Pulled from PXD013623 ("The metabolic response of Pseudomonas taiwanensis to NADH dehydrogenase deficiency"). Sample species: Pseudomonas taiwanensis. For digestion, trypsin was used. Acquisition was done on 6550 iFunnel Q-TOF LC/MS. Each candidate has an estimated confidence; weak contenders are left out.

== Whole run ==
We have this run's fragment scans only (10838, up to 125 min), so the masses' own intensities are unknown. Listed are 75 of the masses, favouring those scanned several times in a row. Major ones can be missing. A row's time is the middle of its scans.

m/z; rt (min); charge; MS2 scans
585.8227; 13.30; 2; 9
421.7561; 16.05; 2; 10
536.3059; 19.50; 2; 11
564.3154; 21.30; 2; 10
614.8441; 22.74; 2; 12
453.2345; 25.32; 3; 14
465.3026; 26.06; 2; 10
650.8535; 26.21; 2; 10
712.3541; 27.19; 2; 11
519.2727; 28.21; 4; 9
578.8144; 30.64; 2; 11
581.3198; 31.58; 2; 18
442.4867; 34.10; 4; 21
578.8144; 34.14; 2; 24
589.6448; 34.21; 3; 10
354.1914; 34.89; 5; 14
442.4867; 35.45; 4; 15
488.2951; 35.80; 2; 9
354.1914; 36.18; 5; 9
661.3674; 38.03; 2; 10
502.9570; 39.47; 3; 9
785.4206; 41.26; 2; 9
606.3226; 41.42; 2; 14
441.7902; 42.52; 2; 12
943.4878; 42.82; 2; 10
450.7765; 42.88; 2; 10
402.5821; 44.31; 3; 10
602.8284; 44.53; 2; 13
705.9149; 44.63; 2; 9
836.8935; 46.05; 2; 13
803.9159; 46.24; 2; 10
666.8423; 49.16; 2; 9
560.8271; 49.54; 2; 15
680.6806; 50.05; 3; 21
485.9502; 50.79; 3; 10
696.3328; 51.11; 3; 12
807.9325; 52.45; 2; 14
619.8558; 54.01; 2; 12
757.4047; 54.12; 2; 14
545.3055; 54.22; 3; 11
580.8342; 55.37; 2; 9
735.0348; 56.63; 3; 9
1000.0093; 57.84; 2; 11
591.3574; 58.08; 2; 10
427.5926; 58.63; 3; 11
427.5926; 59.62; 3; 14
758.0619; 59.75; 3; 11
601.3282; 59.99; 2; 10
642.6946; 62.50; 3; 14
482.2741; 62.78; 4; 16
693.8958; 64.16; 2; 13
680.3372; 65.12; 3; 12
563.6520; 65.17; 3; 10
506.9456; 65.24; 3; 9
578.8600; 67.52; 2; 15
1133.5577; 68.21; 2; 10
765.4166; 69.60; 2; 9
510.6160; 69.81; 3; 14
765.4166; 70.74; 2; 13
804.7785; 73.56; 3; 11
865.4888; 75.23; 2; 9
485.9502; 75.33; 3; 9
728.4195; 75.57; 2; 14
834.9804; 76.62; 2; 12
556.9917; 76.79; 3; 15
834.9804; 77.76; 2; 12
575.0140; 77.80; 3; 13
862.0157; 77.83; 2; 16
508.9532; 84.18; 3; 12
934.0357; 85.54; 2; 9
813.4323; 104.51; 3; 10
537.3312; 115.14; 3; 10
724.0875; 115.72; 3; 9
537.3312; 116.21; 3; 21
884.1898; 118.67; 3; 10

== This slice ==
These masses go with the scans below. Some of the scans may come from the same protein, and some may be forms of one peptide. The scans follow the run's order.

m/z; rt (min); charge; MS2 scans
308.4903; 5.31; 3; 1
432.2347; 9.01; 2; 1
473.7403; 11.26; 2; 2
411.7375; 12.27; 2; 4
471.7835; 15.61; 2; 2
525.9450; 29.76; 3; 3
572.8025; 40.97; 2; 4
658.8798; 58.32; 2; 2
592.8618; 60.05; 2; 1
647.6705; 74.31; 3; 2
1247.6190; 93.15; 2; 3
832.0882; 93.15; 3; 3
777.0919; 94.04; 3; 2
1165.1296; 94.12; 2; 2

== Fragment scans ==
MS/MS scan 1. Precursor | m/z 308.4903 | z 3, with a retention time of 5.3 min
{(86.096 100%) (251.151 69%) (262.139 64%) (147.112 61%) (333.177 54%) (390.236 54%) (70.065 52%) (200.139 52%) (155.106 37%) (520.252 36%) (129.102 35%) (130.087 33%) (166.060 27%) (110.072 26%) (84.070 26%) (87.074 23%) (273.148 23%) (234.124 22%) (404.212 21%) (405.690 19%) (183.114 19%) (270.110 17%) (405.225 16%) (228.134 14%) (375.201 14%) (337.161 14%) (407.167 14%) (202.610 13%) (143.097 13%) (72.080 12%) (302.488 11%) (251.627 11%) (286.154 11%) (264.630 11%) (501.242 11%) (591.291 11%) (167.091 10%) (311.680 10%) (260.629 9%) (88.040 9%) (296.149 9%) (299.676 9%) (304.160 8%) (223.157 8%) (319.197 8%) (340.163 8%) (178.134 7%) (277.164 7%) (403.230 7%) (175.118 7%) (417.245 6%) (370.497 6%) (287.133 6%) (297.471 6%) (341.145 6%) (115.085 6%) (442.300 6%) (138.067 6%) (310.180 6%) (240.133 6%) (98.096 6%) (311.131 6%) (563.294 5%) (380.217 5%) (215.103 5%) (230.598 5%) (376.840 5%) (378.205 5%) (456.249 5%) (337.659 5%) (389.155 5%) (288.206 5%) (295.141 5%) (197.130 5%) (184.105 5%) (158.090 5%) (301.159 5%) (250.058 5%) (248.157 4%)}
What each peak is: 147.112 y1, 262.139 y2, 333.177 y3, 167.091 y3^2+, 404.212 y4, 202.610 y4^2+, 337.161 y7^2+, 405.690 y8^2+, 251.151 b2, 405.225 b4, 520.252 b5, 260.629 b5^2+, 591.291 b6, 296.149 b6^2+, 129.102 y1-18, 130.087 y1-17, 251.627 b5-18^2+, 223.157 a2, 563.294 a6, 302.488 precursor-18^3+, 270.110 internal-PGD, 341.145 internal-PGDA, 407.167 internal-HPGD, 70.065 immonium P, 86.096 immonium L/I, 88.040 immonium D, 110.072 immonium H
Matches:
1) IHPGDAADK 0.99

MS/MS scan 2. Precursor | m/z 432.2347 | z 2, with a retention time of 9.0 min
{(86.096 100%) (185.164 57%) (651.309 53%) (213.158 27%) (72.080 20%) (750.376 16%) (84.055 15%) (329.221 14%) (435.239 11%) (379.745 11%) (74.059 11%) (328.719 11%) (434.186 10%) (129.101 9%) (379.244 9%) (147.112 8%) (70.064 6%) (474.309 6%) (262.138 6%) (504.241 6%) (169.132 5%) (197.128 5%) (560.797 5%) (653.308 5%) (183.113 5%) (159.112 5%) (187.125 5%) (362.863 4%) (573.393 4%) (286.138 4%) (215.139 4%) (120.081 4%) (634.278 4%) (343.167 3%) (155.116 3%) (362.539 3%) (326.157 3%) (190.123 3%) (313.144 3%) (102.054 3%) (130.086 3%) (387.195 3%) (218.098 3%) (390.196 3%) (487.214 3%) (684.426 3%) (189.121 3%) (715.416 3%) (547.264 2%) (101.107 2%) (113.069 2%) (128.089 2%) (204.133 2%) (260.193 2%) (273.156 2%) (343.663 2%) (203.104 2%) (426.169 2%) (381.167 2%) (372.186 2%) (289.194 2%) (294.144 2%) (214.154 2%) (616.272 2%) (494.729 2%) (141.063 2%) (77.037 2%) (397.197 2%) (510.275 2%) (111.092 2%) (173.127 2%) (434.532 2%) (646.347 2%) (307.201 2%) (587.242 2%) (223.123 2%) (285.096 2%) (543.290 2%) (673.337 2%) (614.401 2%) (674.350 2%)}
What each peak is: 147.112 y1, 262.138 y2, 390.196 y3, 504.241 y4, 651.309 y5, 326.157 y5^2+, 750.376 y6, 213.158 b2, 129.101 y1-18, 130.086 y1-17, 372.186 y3-18, 487.214 y4-17, 634.278 y5-17, 185.164 a2, 72.080 immonium V, 86.096 immonium L/I, 101.107 immonium K, 120.081 immonium F
Matches:
1) IVFNQDK 0.99

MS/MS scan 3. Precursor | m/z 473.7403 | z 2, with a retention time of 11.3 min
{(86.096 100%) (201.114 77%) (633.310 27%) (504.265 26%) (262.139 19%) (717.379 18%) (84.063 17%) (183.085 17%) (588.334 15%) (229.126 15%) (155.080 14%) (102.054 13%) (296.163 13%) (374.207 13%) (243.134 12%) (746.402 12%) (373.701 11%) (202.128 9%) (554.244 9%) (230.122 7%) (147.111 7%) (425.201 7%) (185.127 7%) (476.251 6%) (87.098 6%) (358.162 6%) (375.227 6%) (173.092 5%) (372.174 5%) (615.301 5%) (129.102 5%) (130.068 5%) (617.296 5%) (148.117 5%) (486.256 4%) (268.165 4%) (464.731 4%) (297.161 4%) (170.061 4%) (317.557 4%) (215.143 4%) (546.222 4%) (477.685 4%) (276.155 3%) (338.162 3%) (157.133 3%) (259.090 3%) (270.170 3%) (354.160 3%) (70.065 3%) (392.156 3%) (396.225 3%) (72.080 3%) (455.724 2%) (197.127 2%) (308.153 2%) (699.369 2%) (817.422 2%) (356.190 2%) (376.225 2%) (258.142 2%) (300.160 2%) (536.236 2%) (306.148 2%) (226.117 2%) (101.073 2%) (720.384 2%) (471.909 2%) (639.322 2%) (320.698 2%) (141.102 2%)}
What each peak is: 147.111 y1, 262.139 y2, 375.227 y3, 504.265 y4, 633.310 y5, 746.402 y6, 373.701 y6^2+, 817.422 y7, 129.102 y1-18, 486.256 y4-18, 615.301 y5-18, 308.153 y5-18^2+, 296.163 b3-18, 425.201 b4-18, 554.244 b5-18, 102.054 a1, 173.092 a2, 464.731 precursor-18^2+, 157.133 internal-AL-28, 185.127 internal-AL, 243.134 internal-LE, 259.090 internal-EE, 358.162 internal-ELD, 372.174 internal-LEE, 86.096 immonium L/I, 87.098 immonium L/I M+1
Matches:
1) EALEELDK 0.99

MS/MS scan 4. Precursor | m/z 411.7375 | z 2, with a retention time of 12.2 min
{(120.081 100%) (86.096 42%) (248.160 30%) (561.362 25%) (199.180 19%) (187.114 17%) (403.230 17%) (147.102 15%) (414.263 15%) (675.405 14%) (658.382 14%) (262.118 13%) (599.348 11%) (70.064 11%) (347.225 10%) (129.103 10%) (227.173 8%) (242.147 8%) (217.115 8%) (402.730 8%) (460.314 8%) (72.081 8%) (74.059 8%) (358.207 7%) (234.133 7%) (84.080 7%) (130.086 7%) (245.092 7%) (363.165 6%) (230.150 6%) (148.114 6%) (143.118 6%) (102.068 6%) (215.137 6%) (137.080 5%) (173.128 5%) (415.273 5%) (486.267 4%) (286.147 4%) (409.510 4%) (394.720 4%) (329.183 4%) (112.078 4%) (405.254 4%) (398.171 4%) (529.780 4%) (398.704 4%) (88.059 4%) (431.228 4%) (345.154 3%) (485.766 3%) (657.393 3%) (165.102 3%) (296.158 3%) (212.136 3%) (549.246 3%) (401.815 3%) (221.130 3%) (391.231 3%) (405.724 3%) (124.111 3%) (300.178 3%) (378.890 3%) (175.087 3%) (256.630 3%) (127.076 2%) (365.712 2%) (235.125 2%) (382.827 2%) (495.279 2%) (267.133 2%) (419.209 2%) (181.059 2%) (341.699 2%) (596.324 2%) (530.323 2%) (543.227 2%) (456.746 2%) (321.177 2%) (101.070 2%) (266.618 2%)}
What each peak is: 248.160 y2, 347.225 y3, 460.314 y4, 561.362 y5, 675.405 y6, 262.118 b2, 363.165 b3, 129.103 y1-18, 130.086 y1-17, 230.150 y2-18, 657.393 y6-18, 658.382 y6-17, 245.092 b2-17, 345.154 b3-18, 402.730 precursor-18^2+, 403.230 precursor-17^2+, 215.137 internal-TL, 329.183 internal-NTL, 72.081 immonium V, 74.059 immonium T, 84.080 immonium K-17, 86.096 immonium L/I, 120.081 immonium F
Matches:
1) FNTLVTK 0.99

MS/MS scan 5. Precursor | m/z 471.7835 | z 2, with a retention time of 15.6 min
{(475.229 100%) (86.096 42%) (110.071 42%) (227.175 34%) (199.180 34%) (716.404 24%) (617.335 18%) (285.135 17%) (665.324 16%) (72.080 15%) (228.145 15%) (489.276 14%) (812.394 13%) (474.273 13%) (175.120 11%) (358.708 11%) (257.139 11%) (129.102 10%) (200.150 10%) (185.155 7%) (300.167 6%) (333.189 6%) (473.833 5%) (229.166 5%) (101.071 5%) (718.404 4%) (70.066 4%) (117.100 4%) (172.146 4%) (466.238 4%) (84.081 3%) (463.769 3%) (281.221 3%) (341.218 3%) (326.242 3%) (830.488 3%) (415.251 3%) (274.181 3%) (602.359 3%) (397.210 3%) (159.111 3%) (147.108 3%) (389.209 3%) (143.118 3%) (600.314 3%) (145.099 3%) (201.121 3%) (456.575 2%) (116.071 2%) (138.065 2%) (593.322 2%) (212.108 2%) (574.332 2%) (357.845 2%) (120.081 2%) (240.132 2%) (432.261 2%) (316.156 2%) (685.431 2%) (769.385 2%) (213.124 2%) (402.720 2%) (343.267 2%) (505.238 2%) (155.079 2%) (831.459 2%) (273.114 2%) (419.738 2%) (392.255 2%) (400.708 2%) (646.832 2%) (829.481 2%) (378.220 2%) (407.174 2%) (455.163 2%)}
What each peak is: 175.120 y1, 333.189 y3, 432.261 y4, 489.276 y5, 617.335 y6, 716.404 y7, 358.708 y7^2+, 829.481 y8, 415.251 y8^2+, 227.175 b2, 326.242 b3, 316.156 y3-17, 600.314 y6-17, 300.167 y6-18^2+, 199.180 a2, 341.218 internal-LVQ, 72.080 immonium V, 86.096 immonium L/I, 101.071 immonium Q
Matches:
1) LLVQGVGTR 0.90

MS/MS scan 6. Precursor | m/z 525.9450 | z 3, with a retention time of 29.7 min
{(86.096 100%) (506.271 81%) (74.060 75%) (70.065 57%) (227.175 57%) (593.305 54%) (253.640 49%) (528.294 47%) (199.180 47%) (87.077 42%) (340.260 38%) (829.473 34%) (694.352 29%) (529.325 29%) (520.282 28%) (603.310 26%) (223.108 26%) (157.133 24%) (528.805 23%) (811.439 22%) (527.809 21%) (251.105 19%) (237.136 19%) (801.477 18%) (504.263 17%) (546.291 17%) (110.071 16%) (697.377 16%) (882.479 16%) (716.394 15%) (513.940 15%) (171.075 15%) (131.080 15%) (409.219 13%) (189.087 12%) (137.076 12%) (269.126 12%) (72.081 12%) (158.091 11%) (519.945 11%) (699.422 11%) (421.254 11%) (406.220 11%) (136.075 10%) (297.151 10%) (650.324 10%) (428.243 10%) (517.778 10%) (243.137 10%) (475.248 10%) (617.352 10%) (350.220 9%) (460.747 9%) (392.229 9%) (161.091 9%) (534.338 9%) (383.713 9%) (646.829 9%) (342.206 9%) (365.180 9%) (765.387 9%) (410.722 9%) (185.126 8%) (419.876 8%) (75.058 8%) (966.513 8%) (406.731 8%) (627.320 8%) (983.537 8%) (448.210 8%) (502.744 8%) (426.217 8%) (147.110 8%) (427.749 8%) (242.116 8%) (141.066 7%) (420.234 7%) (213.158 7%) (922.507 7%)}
What each peak is: 409.219 y3, 506.271 y4, 253.640 y4^2+, 593.305 y5, 297.151 y5^2+, 694.352 y6, 765.387 y7, 646.829 y11^2+, 185.126 b2, 421.254 b4, 534.338 b5, 811.439 b7, 406.220 b7^2+, 882.479 b8, 983.537 b9, 158.091 y1-17, 966.513 b9-17, 157.133 a2, 519.945 precursor-18^3+, 161.091 internal-TS-28, 171.075 internal-TS-18, 189.087 internal-TS, 213.158 internal-IV, 237.136 internal-VH, 350.220 internal-IVH, 70.065 immonium P, 72.081 immonium V, 74.060 immonium T, 86.096 immonium L/I, 110.071 immonium H, 136.075 immonium Y
Matches:
1) AIVHLYNATSPSFR 0.99

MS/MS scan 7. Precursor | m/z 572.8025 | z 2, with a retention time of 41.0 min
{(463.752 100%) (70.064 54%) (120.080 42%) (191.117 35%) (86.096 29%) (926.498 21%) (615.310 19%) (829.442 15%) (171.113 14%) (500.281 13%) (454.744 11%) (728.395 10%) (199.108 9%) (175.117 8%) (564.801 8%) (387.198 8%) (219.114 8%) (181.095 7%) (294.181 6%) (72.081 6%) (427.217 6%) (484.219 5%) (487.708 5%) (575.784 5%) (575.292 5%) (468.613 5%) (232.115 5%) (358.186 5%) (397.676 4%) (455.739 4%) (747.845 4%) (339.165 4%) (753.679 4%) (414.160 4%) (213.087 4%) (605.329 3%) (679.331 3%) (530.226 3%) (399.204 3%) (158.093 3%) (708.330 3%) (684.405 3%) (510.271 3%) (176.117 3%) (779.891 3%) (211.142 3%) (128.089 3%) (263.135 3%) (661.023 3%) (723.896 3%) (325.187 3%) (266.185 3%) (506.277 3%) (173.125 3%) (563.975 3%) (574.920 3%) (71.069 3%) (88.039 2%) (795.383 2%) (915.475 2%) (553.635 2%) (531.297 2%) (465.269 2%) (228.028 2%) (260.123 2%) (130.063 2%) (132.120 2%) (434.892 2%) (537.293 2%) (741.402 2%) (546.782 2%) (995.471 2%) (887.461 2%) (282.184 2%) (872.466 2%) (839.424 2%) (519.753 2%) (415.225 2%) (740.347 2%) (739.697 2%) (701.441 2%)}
What each peak is: 175.117 y1, 387.198 y3, 500.281 y4, 615.310 y5, 728.395 y6, 829.442 y7, 415.225 y7^2+, 926.498 y8, 463.752 y8^2+, 537.293 y9^2+, 219.114 b2, 158.093 y1-17, 454.744 y8-18^2+, 399.204 b4-18, 191.117 a2, 171.113 internal-PT-28, 181.095 internal-PT-18, 199.108 internal-PT, 213.087 internal-PD, 427.217 internal-PTID, 70.064 immonium P, 86.096 immonium L/I, 88.039 immonium D, 120.080 immonium F, 71.069 immonium P M+1
Matches:
1) AFPTIDLPDR 0.99

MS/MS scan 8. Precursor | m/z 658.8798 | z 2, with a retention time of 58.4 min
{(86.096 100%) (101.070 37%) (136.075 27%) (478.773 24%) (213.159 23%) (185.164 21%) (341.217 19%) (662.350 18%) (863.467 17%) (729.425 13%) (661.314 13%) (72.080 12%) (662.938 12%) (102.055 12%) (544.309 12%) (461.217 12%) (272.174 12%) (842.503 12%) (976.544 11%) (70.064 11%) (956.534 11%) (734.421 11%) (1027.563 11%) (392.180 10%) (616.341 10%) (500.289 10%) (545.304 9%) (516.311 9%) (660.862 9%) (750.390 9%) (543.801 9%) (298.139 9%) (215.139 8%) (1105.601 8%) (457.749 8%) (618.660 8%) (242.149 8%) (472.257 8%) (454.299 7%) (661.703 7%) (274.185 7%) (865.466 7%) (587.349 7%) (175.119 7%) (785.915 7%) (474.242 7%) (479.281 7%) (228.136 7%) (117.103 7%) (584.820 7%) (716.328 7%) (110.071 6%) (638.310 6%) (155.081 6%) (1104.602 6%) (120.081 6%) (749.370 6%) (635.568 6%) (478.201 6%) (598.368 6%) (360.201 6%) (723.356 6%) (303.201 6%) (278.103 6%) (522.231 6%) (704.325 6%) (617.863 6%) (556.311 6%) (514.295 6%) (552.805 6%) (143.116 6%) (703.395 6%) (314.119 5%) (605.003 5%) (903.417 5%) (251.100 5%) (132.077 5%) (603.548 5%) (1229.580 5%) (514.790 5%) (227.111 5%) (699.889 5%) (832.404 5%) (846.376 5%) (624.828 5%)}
What each peak is: 175.119 y1, 274.185 y2, 516.311 y4, 587.349 y5, 734.421 y6, 863.467 y7, 976.544 y8, 1104.602 y9, 552.805 y9^2+, 213.159 b2, 341.217 b3, 454.299 b4, 543.801 y9-18^2+, 185.164 a2, 72.080 immonium V, 86.096 immonium L/I, 101.070 immonium Q, 102.055 immonium E, 120.081 immonium F, 1105.601 y9 M+1
Matches:
1) IVQLEFAELVR 0.99

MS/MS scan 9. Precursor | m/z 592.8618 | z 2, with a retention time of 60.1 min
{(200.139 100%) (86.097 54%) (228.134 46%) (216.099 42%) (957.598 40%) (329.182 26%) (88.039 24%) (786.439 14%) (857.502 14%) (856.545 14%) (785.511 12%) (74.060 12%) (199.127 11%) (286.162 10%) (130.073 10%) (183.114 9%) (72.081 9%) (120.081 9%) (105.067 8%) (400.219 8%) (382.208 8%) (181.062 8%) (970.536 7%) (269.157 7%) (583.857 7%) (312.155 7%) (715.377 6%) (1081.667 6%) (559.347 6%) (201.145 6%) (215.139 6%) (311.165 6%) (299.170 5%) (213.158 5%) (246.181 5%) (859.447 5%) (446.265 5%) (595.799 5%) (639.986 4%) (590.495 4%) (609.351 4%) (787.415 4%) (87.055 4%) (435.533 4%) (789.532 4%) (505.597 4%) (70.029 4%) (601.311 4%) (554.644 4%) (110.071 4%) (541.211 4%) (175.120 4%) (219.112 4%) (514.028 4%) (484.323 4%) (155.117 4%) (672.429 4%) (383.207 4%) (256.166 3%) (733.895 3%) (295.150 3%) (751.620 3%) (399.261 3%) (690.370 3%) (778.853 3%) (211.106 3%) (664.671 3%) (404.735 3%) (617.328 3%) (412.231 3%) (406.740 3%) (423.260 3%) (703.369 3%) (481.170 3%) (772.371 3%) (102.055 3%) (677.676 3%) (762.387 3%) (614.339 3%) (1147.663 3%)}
What each peak is: 446.265 y4, 559.347 y5, 672.429 y6, 785.511 y7, 856.545 y8, 957.598 y9, 228.134 b2, 329.182 b3, 400.219 b4, 211.106 b2-17, 312.155 b3-17, 382.208 b4-18, 87.055 a1, 200.139 a2, 583.857 precursor-18^2+, 215.139 internal-IT, 399.261 internal-ITAI, 74.060 immonium T, 86.097 immonium L/I, 102.055 immonium E
Matches:
1) NITAILIEGLK 0.99

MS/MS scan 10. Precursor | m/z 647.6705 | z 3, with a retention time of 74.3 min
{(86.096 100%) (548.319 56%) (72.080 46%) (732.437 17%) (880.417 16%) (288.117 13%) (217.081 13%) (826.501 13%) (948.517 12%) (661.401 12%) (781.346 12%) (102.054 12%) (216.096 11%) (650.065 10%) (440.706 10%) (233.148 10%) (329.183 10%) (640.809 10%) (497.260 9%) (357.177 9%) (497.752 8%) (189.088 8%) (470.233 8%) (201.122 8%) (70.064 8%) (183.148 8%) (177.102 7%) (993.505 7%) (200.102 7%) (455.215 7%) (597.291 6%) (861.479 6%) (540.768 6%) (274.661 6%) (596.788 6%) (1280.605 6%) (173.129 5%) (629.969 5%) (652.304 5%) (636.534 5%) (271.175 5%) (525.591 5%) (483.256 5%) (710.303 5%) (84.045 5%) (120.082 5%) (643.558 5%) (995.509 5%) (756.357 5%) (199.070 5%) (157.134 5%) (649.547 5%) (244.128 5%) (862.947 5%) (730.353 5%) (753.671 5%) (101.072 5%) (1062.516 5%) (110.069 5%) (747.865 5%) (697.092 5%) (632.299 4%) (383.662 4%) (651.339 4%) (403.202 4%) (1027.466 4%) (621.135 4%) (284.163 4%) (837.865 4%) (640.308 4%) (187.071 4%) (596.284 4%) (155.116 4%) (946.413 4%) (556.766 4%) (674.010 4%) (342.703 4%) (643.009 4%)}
What each peak is: 548.319 y4, 274.661 y4^2+, 661.401 y5, 732.437 y6, 861.479 y7, 948.517 y8, 187.071 b2, 652.304 b7, 781.346 b8, 880.417 b9, 440.706 b9^2+, 993.505 b10, 497.260 b10^2+, 540.768 b11^2+, 1280.605 b13, 640.809 b13^2+, 271.175 y2-17, 1062.516 b11-18, 596.284 b12-18^2+, 173.129 internal-LS-28, 189.088 internal-SE-28, 199.070 internal-SE-18, 201.122 internal-LS, 217.081 internal-SE, 288.117 internal-SEA, 70.064 immonium P, 72.080 immonium V, 84.045 immonium E-18, 86.096 immonium L/I, 102.054 immonium E, 110.069 immonium H, 596.788 b12-18^2+ M+1, 597.291 b12-18^2+ M+2
Matches:
1) DAASHVAEVLSEALPYIR 0.99

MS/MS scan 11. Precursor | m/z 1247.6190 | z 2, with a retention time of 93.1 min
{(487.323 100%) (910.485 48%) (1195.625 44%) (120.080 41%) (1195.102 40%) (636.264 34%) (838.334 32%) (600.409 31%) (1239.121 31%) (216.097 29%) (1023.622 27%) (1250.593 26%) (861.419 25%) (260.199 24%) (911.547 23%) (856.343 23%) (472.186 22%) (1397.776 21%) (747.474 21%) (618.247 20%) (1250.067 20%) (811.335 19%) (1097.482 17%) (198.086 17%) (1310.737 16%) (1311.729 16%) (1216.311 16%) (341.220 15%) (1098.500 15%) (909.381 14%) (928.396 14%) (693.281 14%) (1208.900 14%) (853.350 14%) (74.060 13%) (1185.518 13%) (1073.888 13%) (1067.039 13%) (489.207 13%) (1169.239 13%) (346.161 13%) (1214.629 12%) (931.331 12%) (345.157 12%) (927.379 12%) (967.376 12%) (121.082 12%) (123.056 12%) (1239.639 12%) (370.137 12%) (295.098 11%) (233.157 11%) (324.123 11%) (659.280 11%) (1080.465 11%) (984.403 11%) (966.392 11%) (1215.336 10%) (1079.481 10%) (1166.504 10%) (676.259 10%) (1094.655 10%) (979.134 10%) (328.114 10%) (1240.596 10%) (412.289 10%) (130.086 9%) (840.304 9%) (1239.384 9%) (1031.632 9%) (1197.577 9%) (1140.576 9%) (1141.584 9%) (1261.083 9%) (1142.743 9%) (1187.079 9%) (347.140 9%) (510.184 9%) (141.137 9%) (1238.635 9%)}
What each peak is: 260.199 y2, 487.323 y5, 600.409 y6, 747.474 y7, 1023.622 y9, 1094.655 y10, 1310.737 y12, 1397.776 y13, 216.097 b2, 636.264 b6, 693.281 b7, 856.343 b8, 927.379 b9, 984.403 b10, 1097.482 b11, 130.086 y1-17, 412.289 y4-18, 198.086 b2-18, 345.157 b3-18, 489.207 b5-18, 618.247 b6-18, 676.259 b7-17, 838.334 b8-18, 909.381 b9-18, 966.392 b10-18, 967.376 b10-17, 1079.481 b11-18, 1080.465 b11-17, 1166.504 b12-18, 1238.635 precursor-18^2+, 1239.121 precursor-17^2+, 341.220 internal-IGGI, 74.060 immonium T, 120.080 immonium F, 1311.729 y12 M+1
Matches:
1) NTFSGEGYAGLSDTALYFIGGIIK 0.99

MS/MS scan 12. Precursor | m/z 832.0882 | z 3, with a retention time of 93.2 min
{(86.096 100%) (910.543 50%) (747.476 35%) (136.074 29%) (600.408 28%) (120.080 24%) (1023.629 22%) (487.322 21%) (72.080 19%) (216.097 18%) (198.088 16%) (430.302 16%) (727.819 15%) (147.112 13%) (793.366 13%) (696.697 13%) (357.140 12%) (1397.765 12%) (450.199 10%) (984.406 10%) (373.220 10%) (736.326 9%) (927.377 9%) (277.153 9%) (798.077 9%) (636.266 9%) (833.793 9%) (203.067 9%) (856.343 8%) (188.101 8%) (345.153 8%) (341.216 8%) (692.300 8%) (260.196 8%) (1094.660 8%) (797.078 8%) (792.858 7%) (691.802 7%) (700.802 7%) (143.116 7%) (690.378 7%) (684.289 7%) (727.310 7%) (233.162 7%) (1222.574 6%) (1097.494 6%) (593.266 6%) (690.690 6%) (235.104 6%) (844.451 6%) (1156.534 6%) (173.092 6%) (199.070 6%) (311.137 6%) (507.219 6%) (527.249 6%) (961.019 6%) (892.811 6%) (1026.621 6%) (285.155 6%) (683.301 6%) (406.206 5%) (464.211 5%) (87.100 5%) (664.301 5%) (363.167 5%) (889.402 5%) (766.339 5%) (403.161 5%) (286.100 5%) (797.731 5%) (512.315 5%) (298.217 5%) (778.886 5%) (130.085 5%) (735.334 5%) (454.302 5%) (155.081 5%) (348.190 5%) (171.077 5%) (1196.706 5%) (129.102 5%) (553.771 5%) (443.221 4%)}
The same neutral mass as scan 11, in a different charge state and at about the same time. The peaks in common include that scan's b11, y2, y5, y6, y7, y9, y10 and y13.
What each peak is: 147.112 y1, 260.196 y2, 430.302 y4, 487.322 y5, 600.408 y6, 747.476 y7, 910.543 y8, 1023.629 y9, 512.315 y9^2+, 1094.660 y10, 1397.765 y13, 216.097 b2, 363.167 b3, 450.199 b4, 507.219 b5, 636.266 b6, 856.343 b8, 927.377 b9, 984.406 b10, 1097.494 b11, 129.102 y1-18, 130.085 y1-17, 690.378 y13-18^2+, 198.088 b2-18, 199.070 b2-17, 345.153 b3-18, 188.101 a2, 155.081 internal-TA-18, 173.092 internal-TA, 203.067 internal-SD, 277.153 internal-LY, 311.137 internal-YF, 341.216 internal-IGGI, 348.190 internal-ALY, 86.096 immonium L/I, 120.080 immonium F, 136.074 immonium Y, 87.100 immonium L/I M+1
Matches:
1) NTFSGEGYAGLSDTALYFIGGIIK 0.99

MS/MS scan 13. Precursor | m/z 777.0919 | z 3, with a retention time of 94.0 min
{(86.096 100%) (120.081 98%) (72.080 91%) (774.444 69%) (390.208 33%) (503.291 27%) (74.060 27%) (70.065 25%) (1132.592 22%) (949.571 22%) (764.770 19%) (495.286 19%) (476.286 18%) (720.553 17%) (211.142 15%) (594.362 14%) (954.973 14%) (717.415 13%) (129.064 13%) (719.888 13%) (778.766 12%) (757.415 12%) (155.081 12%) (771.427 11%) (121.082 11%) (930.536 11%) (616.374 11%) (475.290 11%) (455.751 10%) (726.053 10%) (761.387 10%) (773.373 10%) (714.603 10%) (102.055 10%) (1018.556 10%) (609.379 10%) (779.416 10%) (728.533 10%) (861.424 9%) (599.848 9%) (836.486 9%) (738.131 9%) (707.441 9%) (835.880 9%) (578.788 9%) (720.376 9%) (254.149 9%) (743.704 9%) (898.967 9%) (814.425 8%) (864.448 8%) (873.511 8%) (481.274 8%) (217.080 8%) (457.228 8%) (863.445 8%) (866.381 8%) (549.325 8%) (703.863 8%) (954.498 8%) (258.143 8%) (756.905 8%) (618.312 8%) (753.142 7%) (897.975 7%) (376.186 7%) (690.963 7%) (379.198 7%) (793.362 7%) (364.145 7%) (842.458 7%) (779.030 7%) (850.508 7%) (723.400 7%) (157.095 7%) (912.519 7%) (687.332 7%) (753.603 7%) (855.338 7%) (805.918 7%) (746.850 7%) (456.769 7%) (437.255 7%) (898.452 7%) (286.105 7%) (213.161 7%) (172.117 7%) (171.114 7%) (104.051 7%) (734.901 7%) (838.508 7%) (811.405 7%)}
What each peak is: 390.208 y3, 503.291 y4, 616.374 y5, 717.415 y6, 774.444 y7, 873.511 y8, 437.255 y8^2+, 930.536 y9, 1132.592 y11, 481.274 b5, 594.362 b6, 707.441 b7, 836.486 b8, 949.571 b9, 757.415 y7-17, 912.519 y9-18, 456.769 y9-18^2+, 157.095 internal-GV, 171.114 internal-AV, 213.161 internal-VL, 217.080 internal-TD, 258.143 internal-VGT, 495.286 internal-PNAVL, 70.065 immonium P, 72.080 immonium V, 74.060 immonium T, 86.096 immonium L/I, 102.055 immonium E, 120.081 immonium F
Matches:
1) VPNAVLLEIFTDSGVGTLITNR 0.99

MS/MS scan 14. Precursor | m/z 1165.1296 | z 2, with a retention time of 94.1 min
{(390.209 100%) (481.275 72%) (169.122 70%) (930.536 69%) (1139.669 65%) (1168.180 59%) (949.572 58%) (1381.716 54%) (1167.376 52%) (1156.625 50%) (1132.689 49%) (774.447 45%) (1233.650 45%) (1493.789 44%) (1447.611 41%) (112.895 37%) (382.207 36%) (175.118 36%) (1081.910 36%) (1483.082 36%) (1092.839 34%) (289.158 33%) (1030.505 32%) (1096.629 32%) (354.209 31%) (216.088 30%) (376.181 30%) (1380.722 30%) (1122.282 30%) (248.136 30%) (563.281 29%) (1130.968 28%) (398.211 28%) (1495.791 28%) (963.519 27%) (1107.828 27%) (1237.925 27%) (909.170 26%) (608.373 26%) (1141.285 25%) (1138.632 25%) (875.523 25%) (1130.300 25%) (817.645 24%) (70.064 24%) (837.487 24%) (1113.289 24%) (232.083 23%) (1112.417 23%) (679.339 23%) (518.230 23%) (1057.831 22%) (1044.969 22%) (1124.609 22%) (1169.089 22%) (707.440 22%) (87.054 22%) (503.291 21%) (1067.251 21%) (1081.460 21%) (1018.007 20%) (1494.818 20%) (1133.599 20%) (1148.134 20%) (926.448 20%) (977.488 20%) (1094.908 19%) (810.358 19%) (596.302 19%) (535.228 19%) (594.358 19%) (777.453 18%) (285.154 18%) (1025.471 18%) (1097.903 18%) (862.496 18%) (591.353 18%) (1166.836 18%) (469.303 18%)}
Same neutral mass as scan 13, at another charge and at about the same time. The peaks in common include scan 13's b5, b6, b7, b9, y3, y4, y7 and y9.
What each peak is: 175.118 y1, 289.158 y2, 390.209 y3, 503.291 y4, 774.447 y7, 930.536 y9, 1233.650 y12, 1380.722 y13, 1493.789 y14, 382.207 b4, 481.275 b5, 594.358 b6, 707.440 b7, 949.572 b9, 1096.629 b10, 1381.716 b13-18, 1156.625 precursor-17^2+, 285.154 internal-NAV, 469.303 internal-LLEI, 608.373 internal-PNAVLL, 70.064 immonium P, 87.054 immonium N
Matches:
1) VPNAVLLEIFTDSGVGTLITNR 0.99

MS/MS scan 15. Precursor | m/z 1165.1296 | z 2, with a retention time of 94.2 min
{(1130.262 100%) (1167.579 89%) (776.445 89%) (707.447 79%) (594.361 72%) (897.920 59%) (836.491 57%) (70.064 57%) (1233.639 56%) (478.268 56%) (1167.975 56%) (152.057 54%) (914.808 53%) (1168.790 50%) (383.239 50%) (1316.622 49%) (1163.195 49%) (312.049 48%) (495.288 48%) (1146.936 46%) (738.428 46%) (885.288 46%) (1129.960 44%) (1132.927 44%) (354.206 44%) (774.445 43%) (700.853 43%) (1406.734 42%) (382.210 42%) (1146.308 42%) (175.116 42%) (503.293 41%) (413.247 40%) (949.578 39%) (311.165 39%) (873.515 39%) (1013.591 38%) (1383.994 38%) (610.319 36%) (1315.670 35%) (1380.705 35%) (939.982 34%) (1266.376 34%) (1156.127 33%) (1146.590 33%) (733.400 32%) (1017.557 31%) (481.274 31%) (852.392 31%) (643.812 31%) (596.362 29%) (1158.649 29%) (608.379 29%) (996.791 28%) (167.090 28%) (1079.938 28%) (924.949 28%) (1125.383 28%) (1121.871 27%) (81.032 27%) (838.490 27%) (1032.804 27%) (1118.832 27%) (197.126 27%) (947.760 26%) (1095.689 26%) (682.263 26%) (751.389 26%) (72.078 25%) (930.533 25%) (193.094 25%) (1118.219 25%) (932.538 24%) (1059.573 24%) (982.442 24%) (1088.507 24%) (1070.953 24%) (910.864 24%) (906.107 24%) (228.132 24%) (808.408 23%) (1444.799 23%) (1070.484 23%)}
The same precursor as scan 14 and at about the same time. Shared peaks include scan 14's b7, b9, y1, y4, y7, y9, y12 and y13.
What each peak is: 175.116 y1, 503.293 y4, 774.445 y7, 873.515 y8, 930.533 y9, 1017.557 y10, 1233.639 y12, 1380.705 y13, 197.126 b2, 311.165 b3, 382.210 b4, 481.274 b5, 594.361 b6, 707.447 b7, 836.491 b8, 949.578 b9, 932.538 b9-17, 1156.127 precursor-18^2+, 495.288 internal-PNAVL, 608.379 internal-PNAVLL, 70.064 immonium P, 72.078 immonium V
Matches:
1) VPNAVLLEIFTDSGVGTLITNR 0.98

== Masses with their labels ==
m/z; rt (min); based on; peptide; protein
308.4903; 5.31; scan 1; IHPGDAADK; glnA
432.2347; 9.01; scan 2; IVFNQDK; leuA
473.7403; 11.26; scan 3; EALEELDK; glnA
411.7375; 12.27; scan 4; FNTLVTK; glnA
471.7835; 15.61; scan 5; LLVQGVGTR; cobW
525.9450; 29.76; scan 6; AIVHLYNATSPSFR; leuA
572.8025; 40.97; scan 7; AFPTIDLPDR; leuA
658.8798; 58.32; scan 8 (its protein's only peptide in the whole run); IVQLEFAELVR; trmB (rests on one peptide)
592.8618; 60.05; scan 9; NITAILIEGLK; glmS
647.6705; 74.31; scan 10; DAASHVAEVLSEALPYIR; argB
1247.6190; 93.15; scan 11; NTFSGEGYAGLSDTALYFIGGIIK; glnA
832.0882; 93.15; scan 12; NTFSGEGYAGLSDTALYFIGGIIK; glnA
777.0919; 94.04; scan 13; VPNAVLLEIFTDSGVGTLITNR; argB
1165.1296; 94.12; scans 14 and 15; VPNAVLLEIFTDSGVGTLITNR; argB

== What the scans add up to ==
- Scans 1, 3, 4, 11 and 12: 4 peptides of Glutamine synthetase (glnA, A0ABR6V297). These scans cover residues 225-231, 280-303, 386-394 and 416-423 of its 468 residues.
- Scans 2, 6 and 7: 3 peptides of 2-isopropylmalate synthase (leuA, A0A7L9GGI9). These scans cover residues 13-22, 125-138 and 140-146 of its 557 residues.
- Scans 10, 13, 14 and 15: 2 peptides of Acetylglutamate kinase (argB, A0ABR6V5Z2). These scans cover residues 6-23 and 277-298 of its 302 residues.